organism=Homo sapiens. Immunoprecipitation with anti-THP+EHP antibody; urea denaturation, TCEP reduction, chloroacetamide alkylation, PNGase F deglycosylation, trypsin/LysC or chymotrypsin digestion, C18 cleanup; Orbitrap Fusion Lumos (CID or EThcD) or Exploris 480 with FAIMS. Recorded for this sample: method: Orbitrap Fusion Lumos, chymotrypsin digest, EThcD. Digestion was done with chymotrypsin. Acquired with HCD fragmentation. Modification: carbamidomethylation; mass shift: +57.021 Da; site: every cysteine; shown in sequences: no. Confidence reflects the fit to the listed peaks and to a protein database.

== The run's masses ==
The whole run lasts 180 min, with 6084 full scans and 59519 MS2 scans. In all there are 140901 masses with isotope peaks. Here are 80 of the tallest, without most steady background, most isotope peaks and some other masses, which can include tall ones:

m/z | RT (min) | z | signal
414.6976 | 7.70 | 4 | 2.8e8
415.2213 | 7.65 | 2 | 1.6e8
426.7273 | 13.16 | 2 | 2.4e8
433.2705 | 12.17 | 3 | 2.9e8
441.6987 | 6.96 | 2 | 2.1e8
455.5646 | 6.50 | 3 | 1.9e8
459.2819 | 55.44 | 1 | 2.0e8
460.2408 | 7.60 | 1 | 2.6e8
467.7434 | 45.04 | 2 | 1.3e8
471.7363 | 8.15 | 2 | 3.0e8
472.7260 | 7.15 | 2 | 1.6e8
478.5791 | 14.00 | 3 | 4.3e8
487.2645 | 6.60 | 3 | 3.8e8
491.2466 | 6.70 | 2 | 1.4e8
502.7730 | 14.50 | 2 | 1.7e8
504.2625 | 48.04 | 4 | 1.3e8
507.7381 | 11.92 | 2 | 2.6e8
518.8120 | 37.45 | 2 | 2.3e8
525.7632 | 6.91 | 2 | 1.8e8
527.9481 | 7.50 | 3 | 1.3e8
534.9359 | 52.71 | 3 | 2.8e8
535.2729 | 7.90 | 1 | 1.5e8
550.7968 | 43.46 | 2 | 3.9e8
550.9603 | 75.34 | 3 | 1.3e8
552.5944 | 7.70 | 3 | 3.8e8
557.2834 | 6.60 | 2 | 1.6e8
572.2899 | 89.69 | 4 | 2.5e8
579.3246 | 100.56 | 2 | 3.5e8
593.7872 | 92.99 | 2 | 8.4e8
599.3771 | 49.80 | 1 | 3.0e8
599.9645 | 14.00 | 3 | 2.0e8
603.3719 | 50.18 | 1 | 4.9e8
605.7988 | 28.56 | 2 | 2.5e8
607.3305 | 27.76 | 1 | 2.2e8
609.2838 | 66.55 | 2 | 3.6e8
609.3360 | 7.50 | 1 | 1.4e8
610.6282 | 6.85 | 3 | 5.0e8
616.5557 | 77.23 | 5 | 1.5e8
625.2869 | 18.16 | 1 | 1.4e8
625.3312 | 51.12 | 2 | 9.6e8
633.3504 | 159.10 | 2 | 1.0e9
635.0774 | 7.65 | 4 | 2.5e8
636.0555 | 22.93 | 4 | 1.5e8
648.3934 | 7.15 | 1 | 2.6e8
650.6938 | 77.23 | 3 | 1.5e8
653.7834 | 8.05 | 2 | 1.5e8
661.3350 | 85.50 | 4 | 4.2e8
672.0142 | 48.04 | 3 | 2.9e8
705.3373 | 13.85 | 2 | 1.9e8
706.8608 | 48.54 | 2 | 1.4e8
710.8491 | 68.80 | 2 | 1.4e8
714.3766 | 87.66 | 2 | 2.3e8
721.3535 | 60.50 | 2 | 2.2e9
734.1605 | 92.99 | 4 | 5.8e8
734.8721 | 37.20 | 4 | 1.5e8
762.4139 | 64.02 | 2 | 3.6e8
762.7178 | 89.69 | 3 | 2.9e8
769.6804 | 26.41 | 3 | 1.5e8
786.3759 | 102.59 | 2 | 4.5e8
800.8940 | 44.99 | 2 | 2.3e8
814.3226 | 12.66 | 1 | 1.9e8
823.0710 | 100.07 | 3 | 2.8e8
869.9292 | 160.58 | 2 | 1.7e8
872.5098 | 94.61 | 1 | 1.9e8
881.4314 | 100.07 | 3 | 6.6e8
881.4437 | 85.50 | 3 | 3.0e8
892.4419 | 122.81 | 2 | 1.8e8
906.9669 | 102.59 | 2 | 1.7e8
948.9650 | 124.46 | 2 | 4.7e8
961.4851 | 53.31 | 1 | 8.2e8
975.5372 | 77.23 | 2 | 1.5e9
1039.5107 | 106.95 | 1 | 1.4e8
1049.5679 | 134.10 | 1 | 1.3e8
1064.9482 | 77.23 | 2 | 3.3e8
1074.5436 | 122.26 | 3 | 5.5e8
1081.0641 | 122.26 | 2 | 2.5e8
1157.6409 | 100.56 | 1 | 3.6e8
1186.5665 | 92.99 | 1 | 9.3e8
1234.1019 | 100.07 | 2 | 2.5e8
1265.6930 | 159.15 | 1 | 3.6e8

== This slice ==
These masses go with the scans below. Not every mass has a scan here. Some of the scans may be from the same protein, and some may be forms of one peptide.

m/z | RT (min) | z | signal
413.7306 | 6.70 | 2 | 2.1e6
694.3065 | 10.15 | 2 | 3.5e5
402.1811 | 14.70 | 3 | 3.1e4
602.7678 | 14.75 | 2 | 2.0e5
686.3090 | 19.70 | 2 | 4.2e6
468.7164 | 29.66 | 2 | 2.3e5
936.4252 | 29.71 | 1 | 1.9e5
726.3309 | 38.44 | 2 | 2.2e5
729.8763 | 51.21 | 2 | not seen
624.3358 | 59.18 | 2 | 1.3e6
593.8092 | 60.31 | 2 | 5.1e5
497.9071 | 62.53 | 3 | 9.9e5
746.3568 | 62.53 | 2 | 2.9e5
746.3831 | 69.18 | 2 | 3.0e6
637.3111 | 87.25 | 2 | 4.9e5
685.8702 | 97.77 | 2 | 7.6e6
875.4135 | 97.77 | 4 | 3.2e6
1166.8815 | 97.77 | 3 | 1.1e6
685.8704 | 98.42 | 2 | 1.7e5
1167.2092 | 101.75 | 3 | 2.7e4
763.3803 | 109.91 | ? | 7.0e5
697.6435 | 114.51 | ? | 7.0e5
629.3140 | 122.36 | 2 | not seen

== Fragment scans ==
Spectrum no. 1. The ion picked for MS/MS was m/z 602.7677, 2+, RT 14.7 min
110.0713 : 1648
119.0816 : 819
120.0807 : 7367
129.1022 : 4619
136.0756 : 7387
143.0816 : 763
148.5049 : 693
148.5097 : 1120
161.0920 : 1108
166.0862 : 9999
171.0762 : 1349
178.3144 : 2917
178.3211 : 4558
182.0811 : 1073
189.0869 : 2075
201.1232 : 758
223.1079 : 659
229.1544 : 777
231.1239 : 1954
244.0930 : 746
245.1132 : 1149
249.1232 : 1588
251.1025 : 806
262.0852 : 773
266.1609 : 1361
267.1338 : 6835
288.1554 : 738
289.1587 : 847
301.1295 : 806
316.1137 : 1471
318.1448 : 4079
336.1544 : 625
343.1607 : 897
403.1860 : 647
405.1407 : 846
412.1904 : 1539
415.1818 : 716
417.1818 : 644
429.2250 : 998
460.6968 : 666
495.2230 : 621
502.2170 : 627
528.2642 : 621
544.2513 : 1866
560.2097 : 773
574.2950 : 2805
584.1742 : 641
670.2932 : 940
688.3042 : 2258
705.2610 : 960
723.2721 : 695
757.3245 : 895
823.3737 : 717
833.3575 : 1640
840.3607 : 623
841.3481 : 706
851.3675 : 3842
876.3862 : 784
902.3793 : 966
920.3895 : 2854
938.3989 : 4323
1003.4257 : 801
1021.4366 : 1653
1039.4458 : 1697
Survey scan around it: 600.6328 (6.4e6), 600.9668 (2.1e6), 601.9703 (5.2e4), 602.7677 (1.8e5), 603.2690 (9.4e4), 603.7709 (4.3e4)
Best match: KHYDGSYSTF
Confidence: 99%
Other candidates: nothing close
Protein: Alpha-2-macroglobulin (A2M, P01023)
Fragment assignments: 166.09: y_1 | 267.13: y_2 | 266.16: b_2 | 429.23: b_3 | 544.25: b_4 | 688.30: b_6 | 851.37: b_7 | 938.40: b_8 | 1039.45: b_9 | 249.12: y_2-H2O | 336.15: y_3-H2O | 670.29: b_6-H2O | 833.36: b_7-H2O | 417.18: b_7-H2O^2 | 920.39: b_8-H2O | 460.70: b_8-H2O^2 | 1021.44: b_9-H2O | 823.37: a_7 | 161.09: int(ST-CO) | 171.08: int(ST-H2O) | 189.09: int(ST) | 223.11: int(SY-CO) | 251.10: int(SY) | 301.13: int(HY) | 110.07: immonium H | 120.08: immonium F | 136.08: immonium Y

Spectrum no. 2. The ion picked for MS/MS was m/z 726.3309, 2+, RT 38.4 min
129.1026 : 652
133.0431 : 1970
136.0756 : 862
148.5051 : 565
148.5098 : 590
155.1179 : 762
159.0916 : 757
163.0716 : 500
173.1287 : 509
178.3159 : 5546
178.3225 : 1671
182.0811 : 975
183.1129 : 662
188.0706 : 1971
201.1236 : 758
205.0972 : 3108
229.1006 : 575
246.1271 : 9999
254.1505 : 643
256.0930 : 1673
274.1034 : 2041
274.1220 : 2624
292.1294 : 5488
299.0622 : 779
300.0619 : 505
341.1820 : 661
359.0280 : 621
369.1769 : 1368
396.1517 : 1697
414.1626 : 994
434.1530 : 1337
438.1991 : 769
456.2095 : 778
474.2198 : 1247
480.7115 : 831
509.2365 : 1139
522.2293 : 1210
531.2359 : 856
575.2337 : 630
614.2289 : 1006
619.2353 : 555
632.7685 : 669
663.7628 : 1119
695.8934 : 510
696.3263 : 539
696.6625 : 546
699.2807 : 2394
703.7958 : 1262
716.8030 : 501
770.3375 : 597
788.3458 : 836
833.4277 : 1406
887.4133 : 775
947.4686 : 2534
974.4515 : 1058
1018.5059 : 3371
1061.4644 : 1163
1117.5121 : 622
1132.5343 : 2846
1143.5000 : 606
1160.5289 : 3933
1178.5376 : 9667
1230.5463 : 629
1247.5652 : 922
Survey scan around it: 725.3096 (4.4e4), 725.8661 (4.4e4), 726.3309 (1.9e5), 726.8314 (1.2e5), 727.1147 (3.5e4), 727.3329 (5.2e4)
Best match: CICANGRQTVSW
Confidence: 99%
Other candidates: nothing close
Protein: Alpha-2-macroglobulin (A2M, P01023)
Fragment assignments: 205.10: y_1 | 292.13: y_2 | 833.43: y_7 | 947.47: y_8 | 1018.51: y_9 | 1178.54: y_10 | 274.12: b_2 | 434.15: b_3 | 619.24: b_5 | 480.71: b_8^2 | 1061.46: b_9 | 531.24: b_9^2 | 1160.53: b_10 | 1247.57: b_11 | 522.23: b_9-H2O^2 | 1143.50: b_10-NH3 | 1230.55: b_11-NH3 | 133.04: a_1 | 246.13: a_2 | 1132.53: a_10 | 173.13: int(TV-CO) | 183.11: int(TV-H2O) | 201.12: int(TV) | 159.09: immonium W

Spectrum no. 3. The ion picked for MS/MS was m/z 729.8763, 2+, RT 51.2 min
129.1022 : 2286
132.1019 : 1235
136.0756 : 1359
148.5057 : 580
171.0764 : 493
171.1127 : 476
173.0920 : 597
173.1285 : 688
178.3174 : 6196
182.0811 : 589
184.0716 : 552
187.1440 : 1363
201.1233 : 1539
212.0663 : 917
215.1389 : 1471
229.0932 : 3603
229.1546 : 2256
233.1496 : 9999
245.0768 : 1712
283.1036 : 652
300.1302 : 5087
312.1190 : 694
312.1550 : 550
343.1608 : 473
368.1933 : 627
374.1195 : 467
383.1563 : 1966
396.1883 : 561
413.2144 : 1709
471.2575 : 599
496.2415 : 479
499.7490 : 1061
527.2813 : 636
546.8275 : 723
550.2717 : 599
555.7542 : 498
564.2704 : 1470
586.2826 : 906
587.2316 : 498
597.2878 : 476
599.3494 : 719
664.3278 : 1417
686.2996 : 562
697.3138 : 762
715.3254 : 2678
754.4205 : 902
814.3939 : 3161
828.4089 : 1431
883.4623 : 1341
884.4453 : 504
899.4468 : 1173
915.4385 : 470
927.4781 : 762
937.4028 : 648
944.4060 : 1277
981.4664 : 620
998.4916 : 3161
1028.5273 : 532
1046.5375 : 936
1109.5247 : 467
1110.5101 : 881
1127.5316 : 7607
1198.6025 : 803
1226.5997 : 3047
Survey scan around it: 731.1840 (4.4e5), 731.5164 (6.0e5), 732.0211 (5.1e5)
Best match: NNAIKGGVEDEVTL
Confidence: 99%
Other candidates: nothing close
Protein: Alpha-2-macroglobulin (A2M, P01023)
Fragment assignments: 132.10: y_1 | 233.15: y_2 | 1046.54: y_10 | 229.09: b_2 | 300.13: b_3 | 413.21: b_4 | 754.42: b_8 | 883.46: b_9 | 998.49: b_10 | 499.75: b_10^2 | 1127.53: b_11 | 564.27: b_11^2 | 1226.60: b_12 | 664.33: b_13^2 | 215.14: y_2-H2O | 1028.53: y_10-H2O | 212.07: b_2-NH3 | 283.10: b_3-NH3 | 396.19: b_4-NH3 | 981.47: b_10-NH3 | 1109.52: b_11-H2O | 1110.51: b_11-NH3 | 555.75: b_11-NH3^2 | 1198.60: a_12 | 173.13: int(VT-CO) | 201.12: int(VT) | 245.08: int(ED) | 343.16: int(GGVE) | 374.12: int(EDE)

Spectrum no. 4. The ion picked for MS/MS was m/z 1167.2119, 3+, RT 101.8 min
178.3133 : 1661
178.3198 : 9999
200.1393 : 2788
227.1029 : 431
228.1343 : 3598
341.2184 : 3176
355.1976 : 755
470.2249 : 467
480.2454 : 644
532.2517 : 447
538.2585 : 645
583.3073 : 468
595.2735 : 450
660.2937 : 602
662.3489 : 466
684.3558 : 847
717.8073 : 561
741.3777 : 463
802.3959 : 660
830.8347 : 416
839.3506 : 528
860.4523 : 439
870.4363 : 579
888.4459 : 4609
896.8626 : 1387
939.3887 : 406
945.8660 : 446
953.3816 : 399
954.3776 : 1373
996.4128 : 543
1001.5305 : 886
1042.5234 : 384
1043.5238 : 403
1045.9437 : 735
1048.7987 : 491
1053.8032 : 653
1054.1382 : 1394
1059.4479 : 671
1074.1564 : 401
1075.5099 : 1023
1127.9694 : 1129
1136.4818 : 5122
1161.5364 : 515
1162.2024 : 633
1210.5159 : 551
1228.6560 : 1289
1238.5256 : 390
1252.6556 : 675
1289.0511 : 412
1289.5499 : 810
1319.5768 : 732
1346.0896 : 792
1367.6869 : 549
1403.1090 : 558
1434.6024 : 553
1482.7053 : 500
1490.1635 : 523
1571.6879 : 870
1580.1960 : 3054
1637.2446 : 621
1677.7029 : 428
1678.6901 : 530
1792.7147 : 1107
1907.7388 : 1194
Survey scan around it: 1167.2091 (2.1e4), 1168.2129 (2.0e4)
Best match: NLLPEKDLTGFPGPLNDQDN[+0.9840]EDCINRHNVY with an M+1 precursor
Confidence: 90%
Other candidates: nothing close
Protein: Alpha-2-macroglobulin (A2M, P01023)
Fragment assignments: 532.25: y_4 | 802.40: y_6 | 1075.51: y_8 | 538.26: y_8^2 | 1319.58: y_10 | 660.29: y_10^2 | 1434.60: y_11 | 717.81: y_11^2 | 1677.70: y_13 | 839.35: y_13^2 | 1792.71: y_14 | 896.86: y_14^2 | 228.13: b_2 | 341.22: b_3 | 1228.66: b_11 | 830.83: y_13-NH3^2 | 200.14: a_2 | 355.20: int(PEK) | 470.22: int(PEKD) | 583.31: int(PEKDL) | 684.36: int(PEKDLT)

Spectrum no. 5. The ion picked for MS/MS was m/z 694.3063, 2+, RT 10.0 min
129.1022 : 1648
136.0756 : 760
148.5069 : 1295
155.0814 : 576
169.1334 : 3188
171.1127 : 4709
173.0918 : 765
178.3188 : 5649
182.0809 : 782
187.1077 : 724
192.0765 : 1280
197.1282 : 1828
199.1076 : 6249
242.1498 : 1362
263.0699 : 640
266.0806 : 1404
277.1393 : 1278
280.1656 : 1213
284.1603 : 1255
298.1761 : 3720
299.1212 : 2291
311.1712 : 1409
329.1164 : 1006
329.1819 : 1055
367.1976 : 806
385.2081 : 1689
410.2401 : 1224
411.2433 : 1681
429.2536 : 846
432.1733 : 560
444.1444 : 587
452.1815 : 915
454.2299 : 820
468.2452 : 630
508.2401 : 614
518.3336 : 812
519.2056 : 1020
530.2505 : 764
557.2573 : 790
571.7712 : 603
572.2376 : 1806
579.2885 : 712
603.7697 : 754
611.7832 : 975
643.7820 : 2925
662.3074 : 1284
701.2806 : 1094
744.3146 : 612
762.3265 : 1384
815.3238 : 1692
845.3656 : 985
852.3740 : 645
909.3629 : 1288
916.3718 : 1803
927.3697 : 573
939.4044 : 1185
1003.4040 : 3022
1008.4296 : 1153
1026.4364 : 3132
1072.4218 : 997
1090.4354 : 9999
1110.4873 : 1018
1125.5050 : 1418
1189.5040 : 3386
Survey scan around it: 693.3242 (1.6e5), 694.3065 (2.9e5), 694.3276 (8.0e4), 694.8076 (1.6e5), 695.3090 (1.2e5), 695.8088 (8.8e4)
Best match: TPVSSTNEKDM[+15.9949]Y
Confidence: 99%
Other candidates: nothing close
Protein: Alpha-2-macroglobulin (A2M, P01023)
Fragment assignments: 182.08: y_1 | 329.12: y_2 | 444.14: y_3 | 572.24: y_4 | 701.28: y_5 | 815.32: y_6 | 916.37: y_7 | 1003.40: y_8 | 1090.44: y_9 | 1189.50: y_10 | 643.78: y_11^2 | 199.11: b_2 | 298.18: b_3 | 385.21: b_4 | 530.25: b_10^2 | 603.77: b_11^2 | 508.24: y_4-CH4SO | 852.37: y_7-CH4SO | 939.40: y_8-CH4SO | 1026.44: y_9-CH4SO | 1072.42: y_9-H2O | 1125.51: y_10-CH4SO | 611.78: y_11-CH4SO^2 | 280.17: b_3-H2O | 367.20: b_4-H2O | 454.23: b_5-H2O | 171.11: a_2 | 662.31: precursor-CH4SO^2 | 169.13: int(PV-CO) | 187.11: int(VS) | 197.13: int(PV) | 263.07: int(DM[+15.9949]) | 284.16: int(PVS) | 432.17: int(STNE) | 136.08: immonium Y

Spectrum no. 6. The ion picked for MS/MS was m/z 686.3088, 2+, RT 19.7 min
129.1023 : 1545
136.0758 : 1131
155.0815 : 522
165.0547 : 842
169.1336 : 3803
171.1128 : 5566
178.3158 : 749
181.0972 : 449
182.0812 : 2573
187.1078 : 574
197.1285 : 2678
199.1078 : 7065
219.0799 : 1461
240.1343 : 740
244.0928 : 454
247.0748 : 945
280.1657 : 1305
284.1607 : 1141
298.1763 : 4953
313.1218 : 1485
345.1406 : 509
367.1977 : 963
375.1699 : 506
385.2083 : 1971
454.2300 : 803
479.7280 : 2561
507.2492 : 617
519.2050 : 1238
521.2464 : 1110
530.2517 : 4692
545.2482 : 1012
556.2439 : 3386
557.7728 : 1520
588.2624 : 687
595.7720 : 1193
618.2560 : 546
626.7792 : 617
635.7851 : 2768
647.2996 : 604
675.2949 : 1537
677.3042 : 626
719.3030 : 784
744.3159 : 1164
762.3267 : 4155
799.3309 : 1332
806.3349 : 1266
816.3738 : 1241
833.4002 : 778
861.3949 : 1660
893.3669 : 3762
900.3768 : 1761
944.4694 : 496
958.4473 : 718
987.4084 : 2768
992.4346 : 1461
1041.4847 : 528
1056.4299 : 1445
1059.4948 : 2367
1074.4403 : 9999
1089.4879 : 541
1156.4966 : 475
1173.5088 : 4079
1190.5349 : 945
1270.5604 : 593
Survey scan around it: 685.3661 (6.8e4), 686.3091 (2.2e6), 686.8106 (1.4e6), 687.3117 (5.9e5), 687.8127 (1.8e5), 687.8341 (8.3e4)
Against scan 5, the neutral mass is about 15.99 Da lighter. The peaks in common include scan 5's b_2, b_3, b_4, b_10^2 and y_1. Moved by the same mass, divided by the ion's charge: that scan's b_11^2 to 595.77, y_2 to 313.12, y_4 to 556.24, y_6 to 799.33, y_7 to 900.38.
Best match: TPVSSTNEKDMY
Confidence: 99%
Other candidates: nothing close
Protein: Alpha-2-macroglobulin (A2M, P01023)
Fragment assignments: 182.08: y_1 | 313.12: y_2 | 556.24: y_4 | 799.33: y_6 | 900.38: y_7 | 987.41: y_8 | 1074.44: y_9 | 1173.51: y_10 | 1270.56: y_11 | 635.79: y_11^2 | 199.11: b_2 | 298.18: b_3 | 385.21: b_4 | 816.37: b_8 | 944.47: b_9 | 1059.49: b_10 | 530.25: b_10^2 | 1190.53: b_11 | 595.77: b_11^2 | 1056.43: y_9-H2O | 626.78: y_11-H2O^2 | 181.10: b_2-H2O | 280.17: b_3-H2O | 367.20: b_4-H2O | 454.23: b_5-H2O | 1041.48: b_10-H2O | 521.25: b_10-H2O^2 | 171.11: a_2 | 677.30: precursor-H2O^2 | 169.13: int(PV-CO) | 187.11: int(VS) | 197.13: int(PV) | 219.08: int(DM-CO) | 244.09: int(NE) | 247.07: int(DM) | 284.16: int(PVS) | 345.14: int(TNE) | 375.17: int(KDM) | 136.08: immonium Y

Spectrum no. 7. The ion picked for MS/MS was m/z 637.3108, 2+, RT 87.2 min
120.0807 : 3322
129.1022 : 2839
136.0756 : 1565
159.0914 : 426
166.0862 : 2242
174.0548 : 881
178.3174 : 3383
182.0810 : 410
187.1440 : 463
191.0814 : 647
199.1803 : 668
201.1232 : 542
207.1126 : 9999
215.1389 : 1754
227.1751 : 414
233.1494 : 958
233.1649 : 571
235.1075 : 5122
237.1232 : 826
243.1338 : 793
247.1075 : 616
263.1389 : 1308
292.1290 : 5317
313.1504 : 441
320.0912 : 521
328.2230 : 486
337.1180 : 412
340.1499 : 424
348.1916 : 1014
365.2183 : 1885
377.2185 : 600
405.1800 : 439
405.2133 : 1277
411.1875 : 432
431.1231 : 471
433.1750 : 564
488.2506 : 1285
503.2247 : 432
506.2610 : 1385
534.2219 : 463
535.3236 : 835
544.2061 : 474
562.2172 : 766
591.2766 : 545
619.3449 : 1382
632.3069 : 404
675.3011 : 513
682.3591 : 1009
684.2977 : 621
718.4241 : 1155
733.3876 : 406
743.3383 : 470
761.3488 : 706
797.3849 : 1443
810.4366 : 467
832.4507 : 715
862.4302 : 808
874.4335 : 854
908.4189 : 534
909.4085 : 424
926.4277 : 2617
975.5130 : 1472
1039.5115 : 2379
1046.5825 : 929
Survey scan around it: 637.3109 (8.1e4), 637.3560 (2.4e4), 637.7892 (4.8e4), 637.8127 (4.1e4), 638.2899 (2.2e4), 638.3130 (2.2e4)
Best match: SFLEDM[+15.9949]GLKAF
Confidence: 99%
Other candidates: nothing close
Protein: Alpha-2-macroglobulin (A2M, P01023)
Fragment assignments: 166.09: y_1 | 237.12: y_2 | 365.22: y_3 | 535.32: y_5 | 682.36: y_6 | 797.38: y_7 | 926.43: y_8 | 1039.51: y_9 | 235.11: b_2 | 348.19: b_3 | 909.41: b_8 | 733.39: y_7-CH4SO | 862.43: y_8-CH4SO | 908.42: y_8-H2O | 975.51: y_9-CH4SO | 675.30: b_6-CH4SO | 207.11: a_2 | 215.14: int(LE-CO) | 243.13: int(LE) | 320.09: int(DM[+15.9949]G) | 433.18: int(DM[+15.9949]GL) | 120.08: immonium F

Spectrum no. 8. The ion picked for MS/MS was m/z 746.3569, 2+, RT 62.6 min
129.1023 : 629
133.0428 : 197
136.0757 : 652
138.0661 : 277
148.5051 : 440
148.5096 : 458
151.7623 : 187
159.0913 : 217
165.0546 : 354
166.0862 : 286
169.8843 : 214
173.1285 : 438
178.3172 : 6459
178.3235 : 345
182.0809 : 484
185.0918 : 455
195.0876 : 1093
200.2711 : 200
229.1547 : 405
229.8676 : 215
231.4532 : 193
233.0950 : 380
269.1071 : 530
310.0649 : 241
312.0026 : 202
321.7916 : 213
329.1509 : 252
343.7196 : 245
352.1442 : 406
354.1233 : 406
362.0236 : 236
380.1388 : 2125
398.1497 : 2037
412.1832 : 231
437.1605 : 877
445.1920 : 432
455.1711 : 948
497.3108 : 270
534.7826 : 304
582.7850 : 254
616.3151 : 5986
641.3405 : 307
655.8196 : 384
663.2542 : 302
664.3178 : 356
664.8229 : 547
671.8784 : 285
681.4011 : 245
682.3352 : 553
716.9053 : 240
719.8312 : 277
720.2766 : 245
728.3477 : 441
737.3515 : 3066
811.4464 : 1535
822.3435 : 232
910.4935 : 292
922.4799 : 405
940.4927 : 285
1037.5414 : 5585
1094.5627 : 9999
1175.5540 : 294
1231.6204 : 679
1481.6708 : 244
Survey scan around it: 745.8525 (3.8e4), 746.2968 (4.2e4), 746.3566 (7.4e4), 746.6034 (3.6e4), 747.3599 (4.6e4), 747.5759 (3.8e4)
Best match: EMHGPEGLRVGFY
Confidence: 99%
Other candidates: nothing close
Protein: Alpha-2-macroglobulin (A2M, P01023)
Fragment assignments: 182.08: y_1 | 329.15: y_2 | 641.34: y_5 | 811.45: y_7 | 940.49: y_8 | 1037.54: y_9 | 1094.56: y_10 | 1231.62: y_11 | 616.32: y_11^2 | 398.15: b_3 | 455.17: b_4 | 655.82: b_12^2 | 922.48: y_8-H2O | 380.14: b_3-H2O | 437.16: b_4-H2O | 663.25: b_6-H2O | 720.28: b_7-H2O | 233.10: a_2 | 737.35: precursor-H2O^2 | 195.09: int(HG) | 269.11: int(MH) | 136.08: immonium Y

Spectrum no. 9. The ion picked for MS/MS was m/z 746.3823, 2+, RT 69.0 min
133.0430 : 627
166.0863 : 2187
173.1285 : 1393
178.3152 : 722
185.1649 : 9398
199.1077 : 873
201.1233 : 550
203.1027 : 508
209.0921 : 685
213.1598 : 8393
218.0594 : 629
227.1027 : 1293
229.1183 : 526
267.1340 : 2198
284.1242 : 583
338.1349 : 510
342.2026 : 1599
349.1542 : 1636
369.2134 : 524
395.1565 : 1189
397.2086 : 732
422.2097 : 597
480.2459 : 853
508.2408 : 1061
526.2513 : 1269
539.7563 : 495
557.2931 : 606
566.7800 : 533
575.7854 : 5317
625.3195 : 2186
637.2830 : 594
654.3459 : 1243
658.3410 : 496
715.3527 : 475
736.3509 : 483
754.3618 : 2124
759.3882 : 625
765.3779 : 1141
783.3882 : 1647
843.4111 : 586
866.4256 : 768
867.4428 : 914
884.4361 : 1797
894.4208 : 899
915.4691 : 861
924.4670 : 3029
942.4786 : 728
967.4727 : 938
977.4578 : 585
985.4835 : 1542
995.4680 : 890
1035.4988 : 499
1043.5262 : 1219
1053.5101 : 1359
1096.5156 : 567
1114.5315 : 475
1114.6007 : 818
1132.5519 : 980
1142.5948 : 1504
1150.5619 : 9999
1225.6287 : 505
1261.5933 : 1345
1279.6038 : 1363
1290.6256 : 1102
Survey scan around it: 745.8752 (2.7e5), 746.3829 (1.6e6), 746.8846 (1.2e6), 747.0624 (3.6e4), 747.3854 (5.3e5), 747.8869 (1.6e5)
Best match: LVEPEGLEKETTF
Confidence: 99%
Other candidates: nothing close
Protein: Alpha-2-macroglobulin (A2M, P01023)
Fragment assignments: 166.09: y_1 | 267.13: y_2 | 754.36: y_6 | 924.47: y_8 | 1053.51: y_9 | 1150.56: y_10 | 575.79: y_10^2 | 1279.60: y_11 | 213.16: b_2 | 342.20: b_3 | 625.32: b_6 | 867.44: b_8 | 1225.63: b_11 | 736.35: y_6-H2O | 1035.50: y_9-H2O | 1132.55: y_10-H2O | 566.78: y_10-H2O^2 | 1261.59: y_11-H2O | 185.16: a_2 | 199.11: int(EP-CO) | 201.12: int(VE-CO) | 203.10: int(TT) | 209.09: int(EP-H2O) | 227.10: int(EP) | 229.12: int(VE) | 284.12: int(PEG) | 397.21: int(PEGL) | 526.25: int(PEGLE) | 654.35: int(PEGLEK)

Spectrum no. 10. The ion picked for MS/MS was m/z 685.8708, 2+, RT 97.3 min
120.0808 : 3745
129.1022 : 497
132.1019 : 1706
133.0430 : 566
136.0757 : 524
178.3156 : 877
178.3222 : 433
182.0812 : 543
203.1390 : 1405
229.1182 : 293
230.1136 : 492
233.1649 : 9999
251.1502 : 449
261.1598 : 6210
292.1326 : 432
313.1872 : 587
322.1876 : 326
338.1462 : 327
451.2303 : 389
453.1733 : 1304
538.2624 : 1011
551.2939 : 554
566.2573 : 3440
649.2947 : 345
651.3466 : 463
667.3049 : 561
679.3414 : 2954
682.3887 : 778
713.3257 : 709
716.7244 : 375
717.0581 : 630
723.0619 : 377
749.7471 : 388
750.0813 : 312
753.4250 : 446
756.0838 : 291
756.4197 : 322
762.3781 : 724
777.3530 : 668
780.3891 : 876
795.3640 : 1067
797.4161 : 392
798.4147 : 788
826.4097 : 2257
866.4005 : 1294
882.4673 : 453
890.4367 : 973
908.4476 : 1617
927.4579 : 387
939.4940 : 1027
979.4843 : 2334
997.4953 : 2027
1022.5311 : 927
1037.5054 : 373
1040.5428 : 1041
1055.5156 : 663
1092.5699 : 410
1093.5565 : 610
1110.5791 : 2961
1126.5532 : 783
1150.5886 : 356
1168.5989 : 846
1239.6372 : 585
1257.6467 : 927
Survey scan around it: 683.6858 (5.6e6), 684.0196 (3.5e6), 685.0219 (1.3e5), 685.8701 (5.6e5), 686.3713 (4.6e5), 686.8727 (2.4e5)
Best match: IFIDEAHITQAL
Confidence: 99%
Other candidates: nothing close
Protein: Alpha-2-macroglobulin (A2M, P01023)
Fragment assignments: 132.10: y_1 | 203.14: y_2 | 682.39: y_6 | 753.43: y_7 | 882.47: y_8 | 997.50: y_9 | 1110.58: y_10 | 1257.65: y_11 | 261.16: b_2 | 826.41: b_7 | 939.49: b_8 | 1040.54: b_9 | 1168.60: b_10 | 1239.64: b_11 | 313.19: y_3-H2O | 979.48: y_9-H2O | 1092.57: y_10-H2O | 1093.56: y_10-NH3 | 1022.53: b_9-H2O | 1150.59: b_10-H2O | 233.16: a_2 | 798.41: a_7 | 229.12: int(ID) | 230.11: int(TQ) | 251.15: int(HI) | 322.19: int(AHI) | 338.15: int(EAH) | 451.23: int(EAHI) | 453.17: int(DEAH) | 120.08: immonium F

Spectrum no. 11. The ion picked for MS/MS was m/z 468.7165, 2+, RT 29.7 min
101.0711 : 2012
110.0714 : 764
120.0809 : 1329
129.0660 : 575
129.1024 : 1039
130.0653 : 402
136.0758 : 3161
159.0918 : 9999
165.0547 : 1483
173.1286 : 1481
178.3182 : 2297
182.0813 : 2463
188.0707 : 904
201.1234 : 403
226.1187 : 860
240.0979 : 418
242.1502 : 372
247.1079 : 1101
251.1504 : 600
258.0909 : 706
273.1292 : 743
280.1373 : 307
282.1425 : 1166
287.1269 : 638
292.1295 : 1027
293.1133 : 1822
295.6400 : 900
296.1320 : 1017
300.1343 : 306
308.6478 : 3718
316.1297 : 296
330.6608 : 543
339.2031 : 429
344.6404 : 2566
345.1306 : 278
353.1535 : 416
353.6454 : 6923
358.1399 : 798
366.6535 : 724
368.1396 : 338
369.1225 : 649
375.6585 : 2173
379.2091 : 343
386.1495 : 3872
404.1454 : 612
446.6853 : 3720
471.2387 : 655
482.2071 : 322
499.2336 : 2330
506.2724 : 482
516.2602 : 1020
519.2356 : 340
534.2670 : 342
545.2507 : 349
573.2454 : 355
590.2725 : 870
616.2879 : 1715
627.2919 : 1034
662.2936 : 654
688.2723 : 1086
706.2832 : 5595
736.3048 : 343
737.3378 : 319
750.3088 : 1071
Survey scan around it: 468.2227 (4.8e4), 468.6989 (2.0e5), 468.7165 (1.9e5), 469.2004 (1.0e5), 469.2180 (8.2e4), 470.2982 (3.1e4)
Best match: CPQLQQY
Confidence: 99%
Other candidates: nothing close
Protein: Alpha-2-macroglobulin (A2M, P01023)
Fragment assignments: 182.08: y_1 | 258.09: b_2 | 386.15: b_3 | 499.23: b_4 | 627.29: b_5 | 292.13: y_2-H2O | 293.11: y_2-NH3 | 368.14: b_3-H2O | 369.12: b_3-NH3 | 482.21: b_4-NH3 | 737.34: b_6-H2O | 471.24: a_4 | 101.07: immonium Q | 136.08: immonium Y

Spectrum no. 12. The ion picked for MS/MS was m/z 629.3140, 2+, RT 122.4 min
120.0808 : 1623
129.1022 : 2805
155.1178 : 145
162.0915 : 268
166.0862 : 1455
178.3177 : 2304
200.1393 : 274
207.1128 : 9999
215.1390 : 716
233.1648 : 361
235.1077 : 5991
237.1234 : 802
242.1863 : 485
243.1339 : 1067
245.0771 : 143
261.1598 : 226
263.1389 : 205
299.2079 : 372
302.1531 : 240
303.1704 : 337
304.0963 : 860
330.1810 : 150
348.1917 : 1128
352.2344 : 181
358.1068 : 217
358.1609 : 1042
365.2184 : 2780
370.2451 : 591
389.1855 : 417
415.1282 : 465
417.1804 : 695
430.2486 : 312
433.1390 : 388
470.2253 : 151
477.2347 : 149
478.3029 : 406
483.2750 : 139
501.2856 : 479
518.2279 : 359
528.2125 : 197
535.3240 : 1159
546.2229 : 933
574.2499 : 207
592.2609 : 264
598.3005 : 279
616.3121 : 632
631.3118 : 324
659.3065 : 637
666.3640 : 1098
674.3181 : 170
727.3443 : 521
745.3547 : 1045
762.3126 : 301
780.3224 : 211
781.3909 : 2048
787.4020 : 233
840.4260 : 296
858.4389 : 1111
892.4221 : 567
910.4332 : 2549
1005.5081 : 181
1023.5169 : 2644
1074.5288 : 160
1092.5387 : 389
Against scan 7, this peptide measures about 15.99 Da lighter. Recurring here: scan 7's b_2, b_3, y_1, y_2, y_3 and y_5. Shifted by that mass: that scan's y_6 to 666.36, y_7 to 781.39, y_8 to 910.43, y_9 to 1023.52.
Best match: SFLEDMGLKAF
Confidence: 99%
Other candidates: nothing close
Protein: Alpha-2-macroglobulin (A2M, P01023)
Fragment assignments: 166.09: y_1 | 237.12: y_2 | 365.22: y_3 | 478.30: y_4 | 535.32: y_5 | 666.36: y_6 | 781.39: y_7 | 910.43: y_8 | 1023.52: y_9 | 235.11: b_2 | 348.19: b_3 | 477.23: b_4 | 592.26: b_5 | 780.32: b_7 | 1092.54: b_10 | 892.42: y_8-H2O | 1005.51: y_9-H2O | 330.18: b_3-H2O | 574.25: b_5-H2O | 762.31: b_7-H2O | 1074.53: b_10-H2O | 207.11: a_2 | 200.14: int(KA) | 215.14: int(LE-CO) | 233.16: int(FL-CO) | 242.19: int(LK) | 243.13: int(LE) | 245.08: int(ED) | 261.16: int(FL) | 299.21: int(GLK) | 302.15: int(MGL) | 304.10: int(DMG) | 358.16: int(LED) | 370.25: int(GLKA) | 417.18: int(DMGL) | 430.25: int(MGLK) | 433.14: int(EDMG) | 120.08: immonium F

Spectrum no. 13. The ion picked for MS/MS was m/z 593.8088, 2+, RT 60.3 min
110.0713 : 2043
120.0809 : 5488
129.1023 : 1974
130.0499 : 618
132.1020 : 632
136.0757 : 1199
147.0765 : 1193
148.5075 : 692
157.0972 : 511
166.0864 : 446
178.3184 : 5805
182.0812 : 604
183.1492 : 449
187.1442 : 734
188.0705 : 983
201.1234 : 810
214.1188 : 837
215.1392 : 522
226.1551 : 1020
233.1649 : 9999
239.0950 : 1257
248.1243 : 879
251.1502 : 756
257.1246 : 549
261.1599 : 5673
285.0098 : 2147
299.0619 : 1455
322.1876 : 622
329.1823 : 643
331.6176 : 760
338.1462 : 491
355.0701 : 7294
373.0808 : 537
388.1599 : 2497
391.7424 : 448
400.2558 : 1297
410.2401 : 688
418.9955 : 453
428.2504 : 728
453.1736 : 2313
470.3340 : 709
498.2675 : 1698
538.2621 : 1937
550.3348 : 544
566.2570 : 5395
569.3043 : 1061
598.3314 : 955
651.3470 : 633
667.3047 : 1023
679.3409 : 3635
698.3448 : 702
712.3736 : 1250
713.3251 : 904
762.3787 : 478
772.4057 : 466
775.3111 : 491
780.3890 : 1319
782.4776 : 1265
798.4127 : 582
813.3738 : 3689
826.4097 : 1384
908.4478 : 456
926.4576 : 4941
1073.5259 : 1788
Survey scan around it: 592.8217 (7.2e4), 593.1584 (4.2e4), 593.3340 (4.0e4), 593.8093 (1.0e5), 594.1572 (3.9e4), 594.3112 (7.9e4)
Against scan 10, the neutral mass is about 184.12 Da lighter. The peaks in common include that scan's b_2 and b_7. Shifted by that mass: that scan's y_6 to 498.27 (y_4 here), y_7 to 569.30 (y_5 here), y_8 to 698.34 (y_6 here), y_9 to 813.37 (y_7 here), y_10 to 926.46 (y_8 here).
Best match: IFIDEAHITQ
Confidence: 99%
Other candidates: nothing close
Protein: Alpha-2-macroglobulin (A2M, P01023) (or a close relative)
Fragment assignments: 147.08: y_1 | 248.12: y_2 | 498.27: y_4 | 569.30: y_5 | 698.34: y_6 | 813.37: y_7 | 926.46: y_8 | 1073.53: y_9 | 261.16: b_2 | 826.41: b_7 | 130.05: y_1-NH3 | 908.45: y_8-H2O | 233.16: a_2 | 798.41: a_7 | 322.19: int(AHI) | 338.15: int(EAH) | 453.17: int(DEAH) | 110.07: immonium H | 120.08: immonium F

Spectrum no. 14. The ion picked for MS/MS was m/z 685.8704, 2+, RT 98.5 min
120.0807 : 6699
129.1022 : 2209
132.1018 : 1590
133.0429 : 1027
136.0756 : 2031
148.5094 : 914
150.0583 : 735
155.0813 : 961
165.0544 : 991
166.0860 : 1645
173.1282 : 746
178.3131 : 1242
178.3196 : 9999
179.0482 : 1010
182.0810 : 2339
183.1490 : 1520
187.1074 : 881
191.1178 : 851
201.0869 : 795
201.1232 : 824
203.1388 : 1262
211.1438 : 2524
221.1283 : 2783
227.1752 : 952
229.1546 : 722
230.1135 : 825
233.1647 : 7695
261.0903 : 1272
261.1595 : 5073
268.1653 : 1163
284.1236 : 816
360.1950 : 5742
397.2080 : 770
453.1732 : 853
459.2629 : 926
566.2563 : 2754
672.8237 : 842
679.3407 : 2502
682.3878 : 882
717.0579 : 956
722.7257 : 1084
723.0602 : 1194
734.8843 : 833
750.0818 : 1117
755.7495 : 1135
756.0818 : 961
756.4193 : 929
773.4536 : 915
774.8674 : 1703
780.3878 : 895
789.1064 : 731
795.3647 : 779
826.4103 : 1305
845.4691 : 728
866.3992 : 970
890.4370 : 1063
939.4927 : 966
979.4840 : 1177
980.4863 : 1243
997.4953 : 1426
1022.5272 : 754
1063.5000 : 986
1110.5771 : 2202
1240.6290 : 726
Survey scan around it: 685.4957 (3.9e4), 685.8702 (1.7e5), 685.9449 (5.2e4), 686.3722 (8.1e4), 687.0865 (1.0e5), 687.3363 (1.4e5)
Same precursor as scan 10. Recurring here: scan 10's b_2, b_7, b_8, y_1, y_2, y_6, y_9 and y_10.
Best match: IFIDEAHITQAL
Confidence: 99%
Other candidates: nothing close
Protein: Alpha-2-macroglobulin (A2M, P01023)
Fragment assignments: 132.10: y_1 | 203.14: y_2 | 682.39: y_6 | 997.50: y_9 | 1110.58: y_10 | 261.16: b_2 | 826.41: b_7 | 939.49: b_8 | 979.48: y_9-H2O | 1240.63: y_11-NH3 | 1022.53: b_9-H2O | 233.16: a_2 | 453.17: int(DEAH) | 120.08: immonium F | 980.49: y_9-H2O 13C

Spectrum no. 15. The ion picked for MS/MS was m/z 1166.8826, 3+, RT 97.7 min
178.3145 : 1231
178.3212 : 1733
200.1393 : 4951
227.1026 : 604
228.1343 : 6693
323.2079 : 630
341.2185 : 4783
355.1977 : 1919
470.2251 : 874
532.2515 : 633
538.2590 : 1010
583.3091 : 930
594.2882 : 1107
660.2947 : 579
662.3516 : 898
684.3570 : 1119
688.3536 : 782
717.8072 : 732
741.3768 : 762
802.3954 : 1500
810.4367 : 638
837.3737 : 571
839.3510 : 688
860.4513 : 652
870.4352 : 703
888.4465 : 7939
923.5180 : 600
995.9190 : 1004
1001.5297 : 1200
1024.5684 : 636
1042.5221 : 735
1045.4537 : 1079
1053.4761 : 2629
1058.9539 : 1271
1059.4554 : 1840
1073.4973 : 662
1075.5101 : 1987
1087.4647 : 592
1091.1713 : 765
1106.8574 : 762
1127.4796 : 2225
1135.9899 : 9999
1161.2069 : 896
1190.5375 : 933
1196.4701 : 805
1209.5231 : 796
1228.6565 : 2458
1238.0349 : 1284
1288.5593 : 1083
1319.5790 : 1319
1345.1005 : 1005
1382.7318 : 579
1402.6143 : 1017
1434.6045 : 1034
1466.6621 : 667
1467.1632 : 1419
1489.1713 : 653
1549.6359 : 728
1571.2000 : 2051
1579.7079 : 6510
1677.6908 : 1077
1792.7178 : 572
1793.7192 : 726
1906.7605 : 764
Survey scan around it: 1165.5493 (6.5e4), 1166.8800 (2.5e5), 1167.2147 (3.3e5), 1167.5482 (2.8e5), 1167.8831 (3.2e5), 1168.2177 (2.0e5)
Best match: NLLPEKDLTGFPGPLNDQDN[+0.9840]EDCINRHNVY
Confidence: 99%
Other candidates: nothing close
Protein: Alpha-2-macroglobulin (A2M, P01023)
Fragment assignments: 532.25: y_4 | 688.35: y_5 | 802.40: y_6 | 1075.51: y_8 | 538.26: y_8^2 | 1190.54: y_9 | 1319.58: y_10 | 660.29: y_10^2 | 1434.60: y_11 | 717.81: y_11^2 | 1549.64: y_12 | 1677.69: y_13 | 839.35: y_13^2 | 1792.72: y_14 | 1906.76: y_15 | 1058.95: y_17^2 | 1087.46: y_18^2 | 1135.99: y_19^2 | 1209.52: y_20^2 | 1238.03: y_21^2 | 1288.56: y_22^2 | 1345.10: y_23^2 | 1402.61: y_24^2 | 1466.66: y_25^2 | 1579.71: y_27^2 | 1053.48: y_27^3 | 1091.17: y_28^3 | 228.13: b_2 | 341.22: b_3 | 810.44: b_7 | 923.52: b_8 | 1024.57: b_9 | 1228.66: b_11 | 1382.73: b_13 | 1127.48: y_19-NH3^2 | 1571.20: y_27-NH3^2 | 323.21: b_3-H2O | 200.14: a_2 | 1161.21: precursor-NH3^3 | 227.10: int(PE) | 355.20: int(PEK) | 470.23: int(PEKD) | 583.31: int(PEKDL) | 594.29: int(PGPLND) | 684.36: int(PEKDLT) | 1059.46: y_17^2 13C | 1467.16: y_25^2 13C | 1793.72: y_14 13C

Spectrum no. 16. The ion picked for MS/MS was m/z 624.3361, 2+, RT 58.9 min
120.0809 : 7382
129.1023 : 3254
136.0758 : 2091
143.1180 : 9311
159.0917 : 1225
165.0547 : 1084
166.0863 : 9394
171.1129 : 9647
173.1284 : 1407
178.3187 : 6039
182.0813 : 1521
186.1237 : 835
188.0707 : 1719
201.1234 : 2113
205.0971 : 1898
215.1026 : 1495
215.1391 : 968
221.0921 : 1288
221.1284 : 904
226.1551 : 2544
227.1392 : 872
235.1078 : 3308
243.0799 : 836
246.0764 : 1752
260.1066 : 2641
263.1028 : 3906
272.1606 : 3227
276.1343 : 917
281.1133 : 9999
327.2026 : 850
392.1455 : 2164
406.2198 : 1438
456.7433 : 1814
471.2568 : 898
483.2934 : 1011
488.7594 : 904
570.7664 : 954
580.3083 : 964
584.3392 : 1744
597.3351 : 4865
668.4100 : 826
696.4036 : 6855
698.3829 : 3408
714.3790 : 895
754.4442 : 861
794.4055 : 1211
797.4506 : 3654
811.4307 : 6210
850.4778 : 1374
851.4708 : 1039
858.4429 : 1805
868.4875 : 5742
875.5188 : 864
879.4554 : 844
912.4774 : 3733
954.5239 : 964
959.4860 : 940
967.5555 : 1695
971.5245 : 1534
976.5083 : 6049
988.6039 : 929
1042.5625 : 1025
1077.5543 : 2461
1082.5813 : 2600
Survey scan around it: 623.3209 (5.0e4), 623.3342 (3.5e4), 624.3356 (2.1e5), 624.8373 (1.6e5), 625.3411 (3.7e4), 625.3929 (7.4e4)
Best match: AVTPKSLGNVN[+0.9840]F
Confidence: 99%
Other candidates: nothing close
Protein: Alpha-2-macroglobulin (A2M, P01023)
Fragment assignments: 166.09: y_1 | 281.11: y_2 | 879.46: y_8 | 976.51: y_9 | 488.76: y_9^2 | 1077.55: y_10 | 171.11: b_2 | 272.16: b_3 | 584.34: b_6 | 754.44: b_8 | 868.49: b_9 | 967.56: b_10 | 1082.58: b_11 | 263.10: y_2-H2O | 959.49: y_9-NH3 | 580.31: y_11-NH3^2 | 850.48: b_9-H2O | 143.12: a_2 | 173.13: int(VT-CO) | 201.12: int(VT) | 215.10: int(VN[+0.9840]) | 226.16: int(PK) | 327.20: int(TPK) | 483.29: int(PKSLG) | 597.34: int(PKSLGN) | 120.08: immonium F

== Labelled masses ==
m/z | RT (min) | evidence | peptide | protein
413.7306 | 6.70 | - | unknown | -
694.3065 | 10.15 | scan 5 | TPVSSTNEKDM[+15.9949]Y | A2M
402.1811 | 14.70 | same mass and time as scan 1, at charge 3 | KHYDGSYSTF | A2M
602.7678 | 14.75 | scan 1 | KHYDGSYSTF | A2M
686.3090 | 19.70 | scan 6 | TPVSSTNEKDMY | A2M
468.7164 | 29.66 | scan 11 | CPQLQQY | A2M
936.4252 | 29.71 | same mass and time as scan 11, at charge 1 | CPQLQQY | A2M
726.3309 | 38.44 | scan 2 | CICANGRQTVSW | A2M
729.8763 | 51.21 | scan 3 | NNAIKGGVEDEVTL | A2M
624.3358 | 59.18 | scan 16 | AVTPKSLGNVN[+0.9840]F | A2M
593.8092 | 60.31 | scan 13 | IFIDEAHITQ | A2M (or a close relative)
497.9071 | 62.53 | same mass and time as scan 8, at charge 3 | EMHGPEGLRVGFY | A2M
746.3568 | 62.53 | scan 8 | EMHGPEGLRVGFY | A2M
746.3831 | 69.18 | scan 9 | LVEPEGLEKETTF | A2M
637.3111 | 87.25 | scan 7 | SFLEDM[+15.9949]GLKAF | A2M
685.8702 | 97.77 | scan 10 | IFIDEAHITQAL | A2M
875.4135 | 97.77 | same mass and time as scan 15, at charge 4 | NLLPEKDLTGFPGPLNDQDN[+0.9840]EDCINRHNVY | A2M
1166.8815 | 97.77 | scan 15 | NLLPEKDLTGFPGPLNDQDN[+0.9840]EDCINRHNVY | A2M
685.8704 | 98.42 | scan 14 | IFIDEAHITQAL | A2M
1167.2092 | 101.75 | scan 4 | NLLPEKDLTGFPGPLNDQDN[+0.9840]EDCINRHNVY with an M+1 precursor | A2M
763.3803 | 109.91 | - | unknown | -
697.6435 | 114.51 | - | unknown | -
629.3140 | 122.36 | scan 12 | SFLEDMGLKAF | A2M

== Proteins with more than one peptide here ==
- Scans 1, 2, 3, 4, 5, 6, 7, 8, 9, 10, 11, 12, 13, 14, 15 and 16: 12 peptides of Alpha-2-macroglobulin (A2M, P01023). These scans cover residues 620-649, 656-678, 689-708, 847-870, 904-916, 1019-1028, 1056-1067 and 1088-1101 of its 1474 residues. 1 of the peptides could also come from a close relative.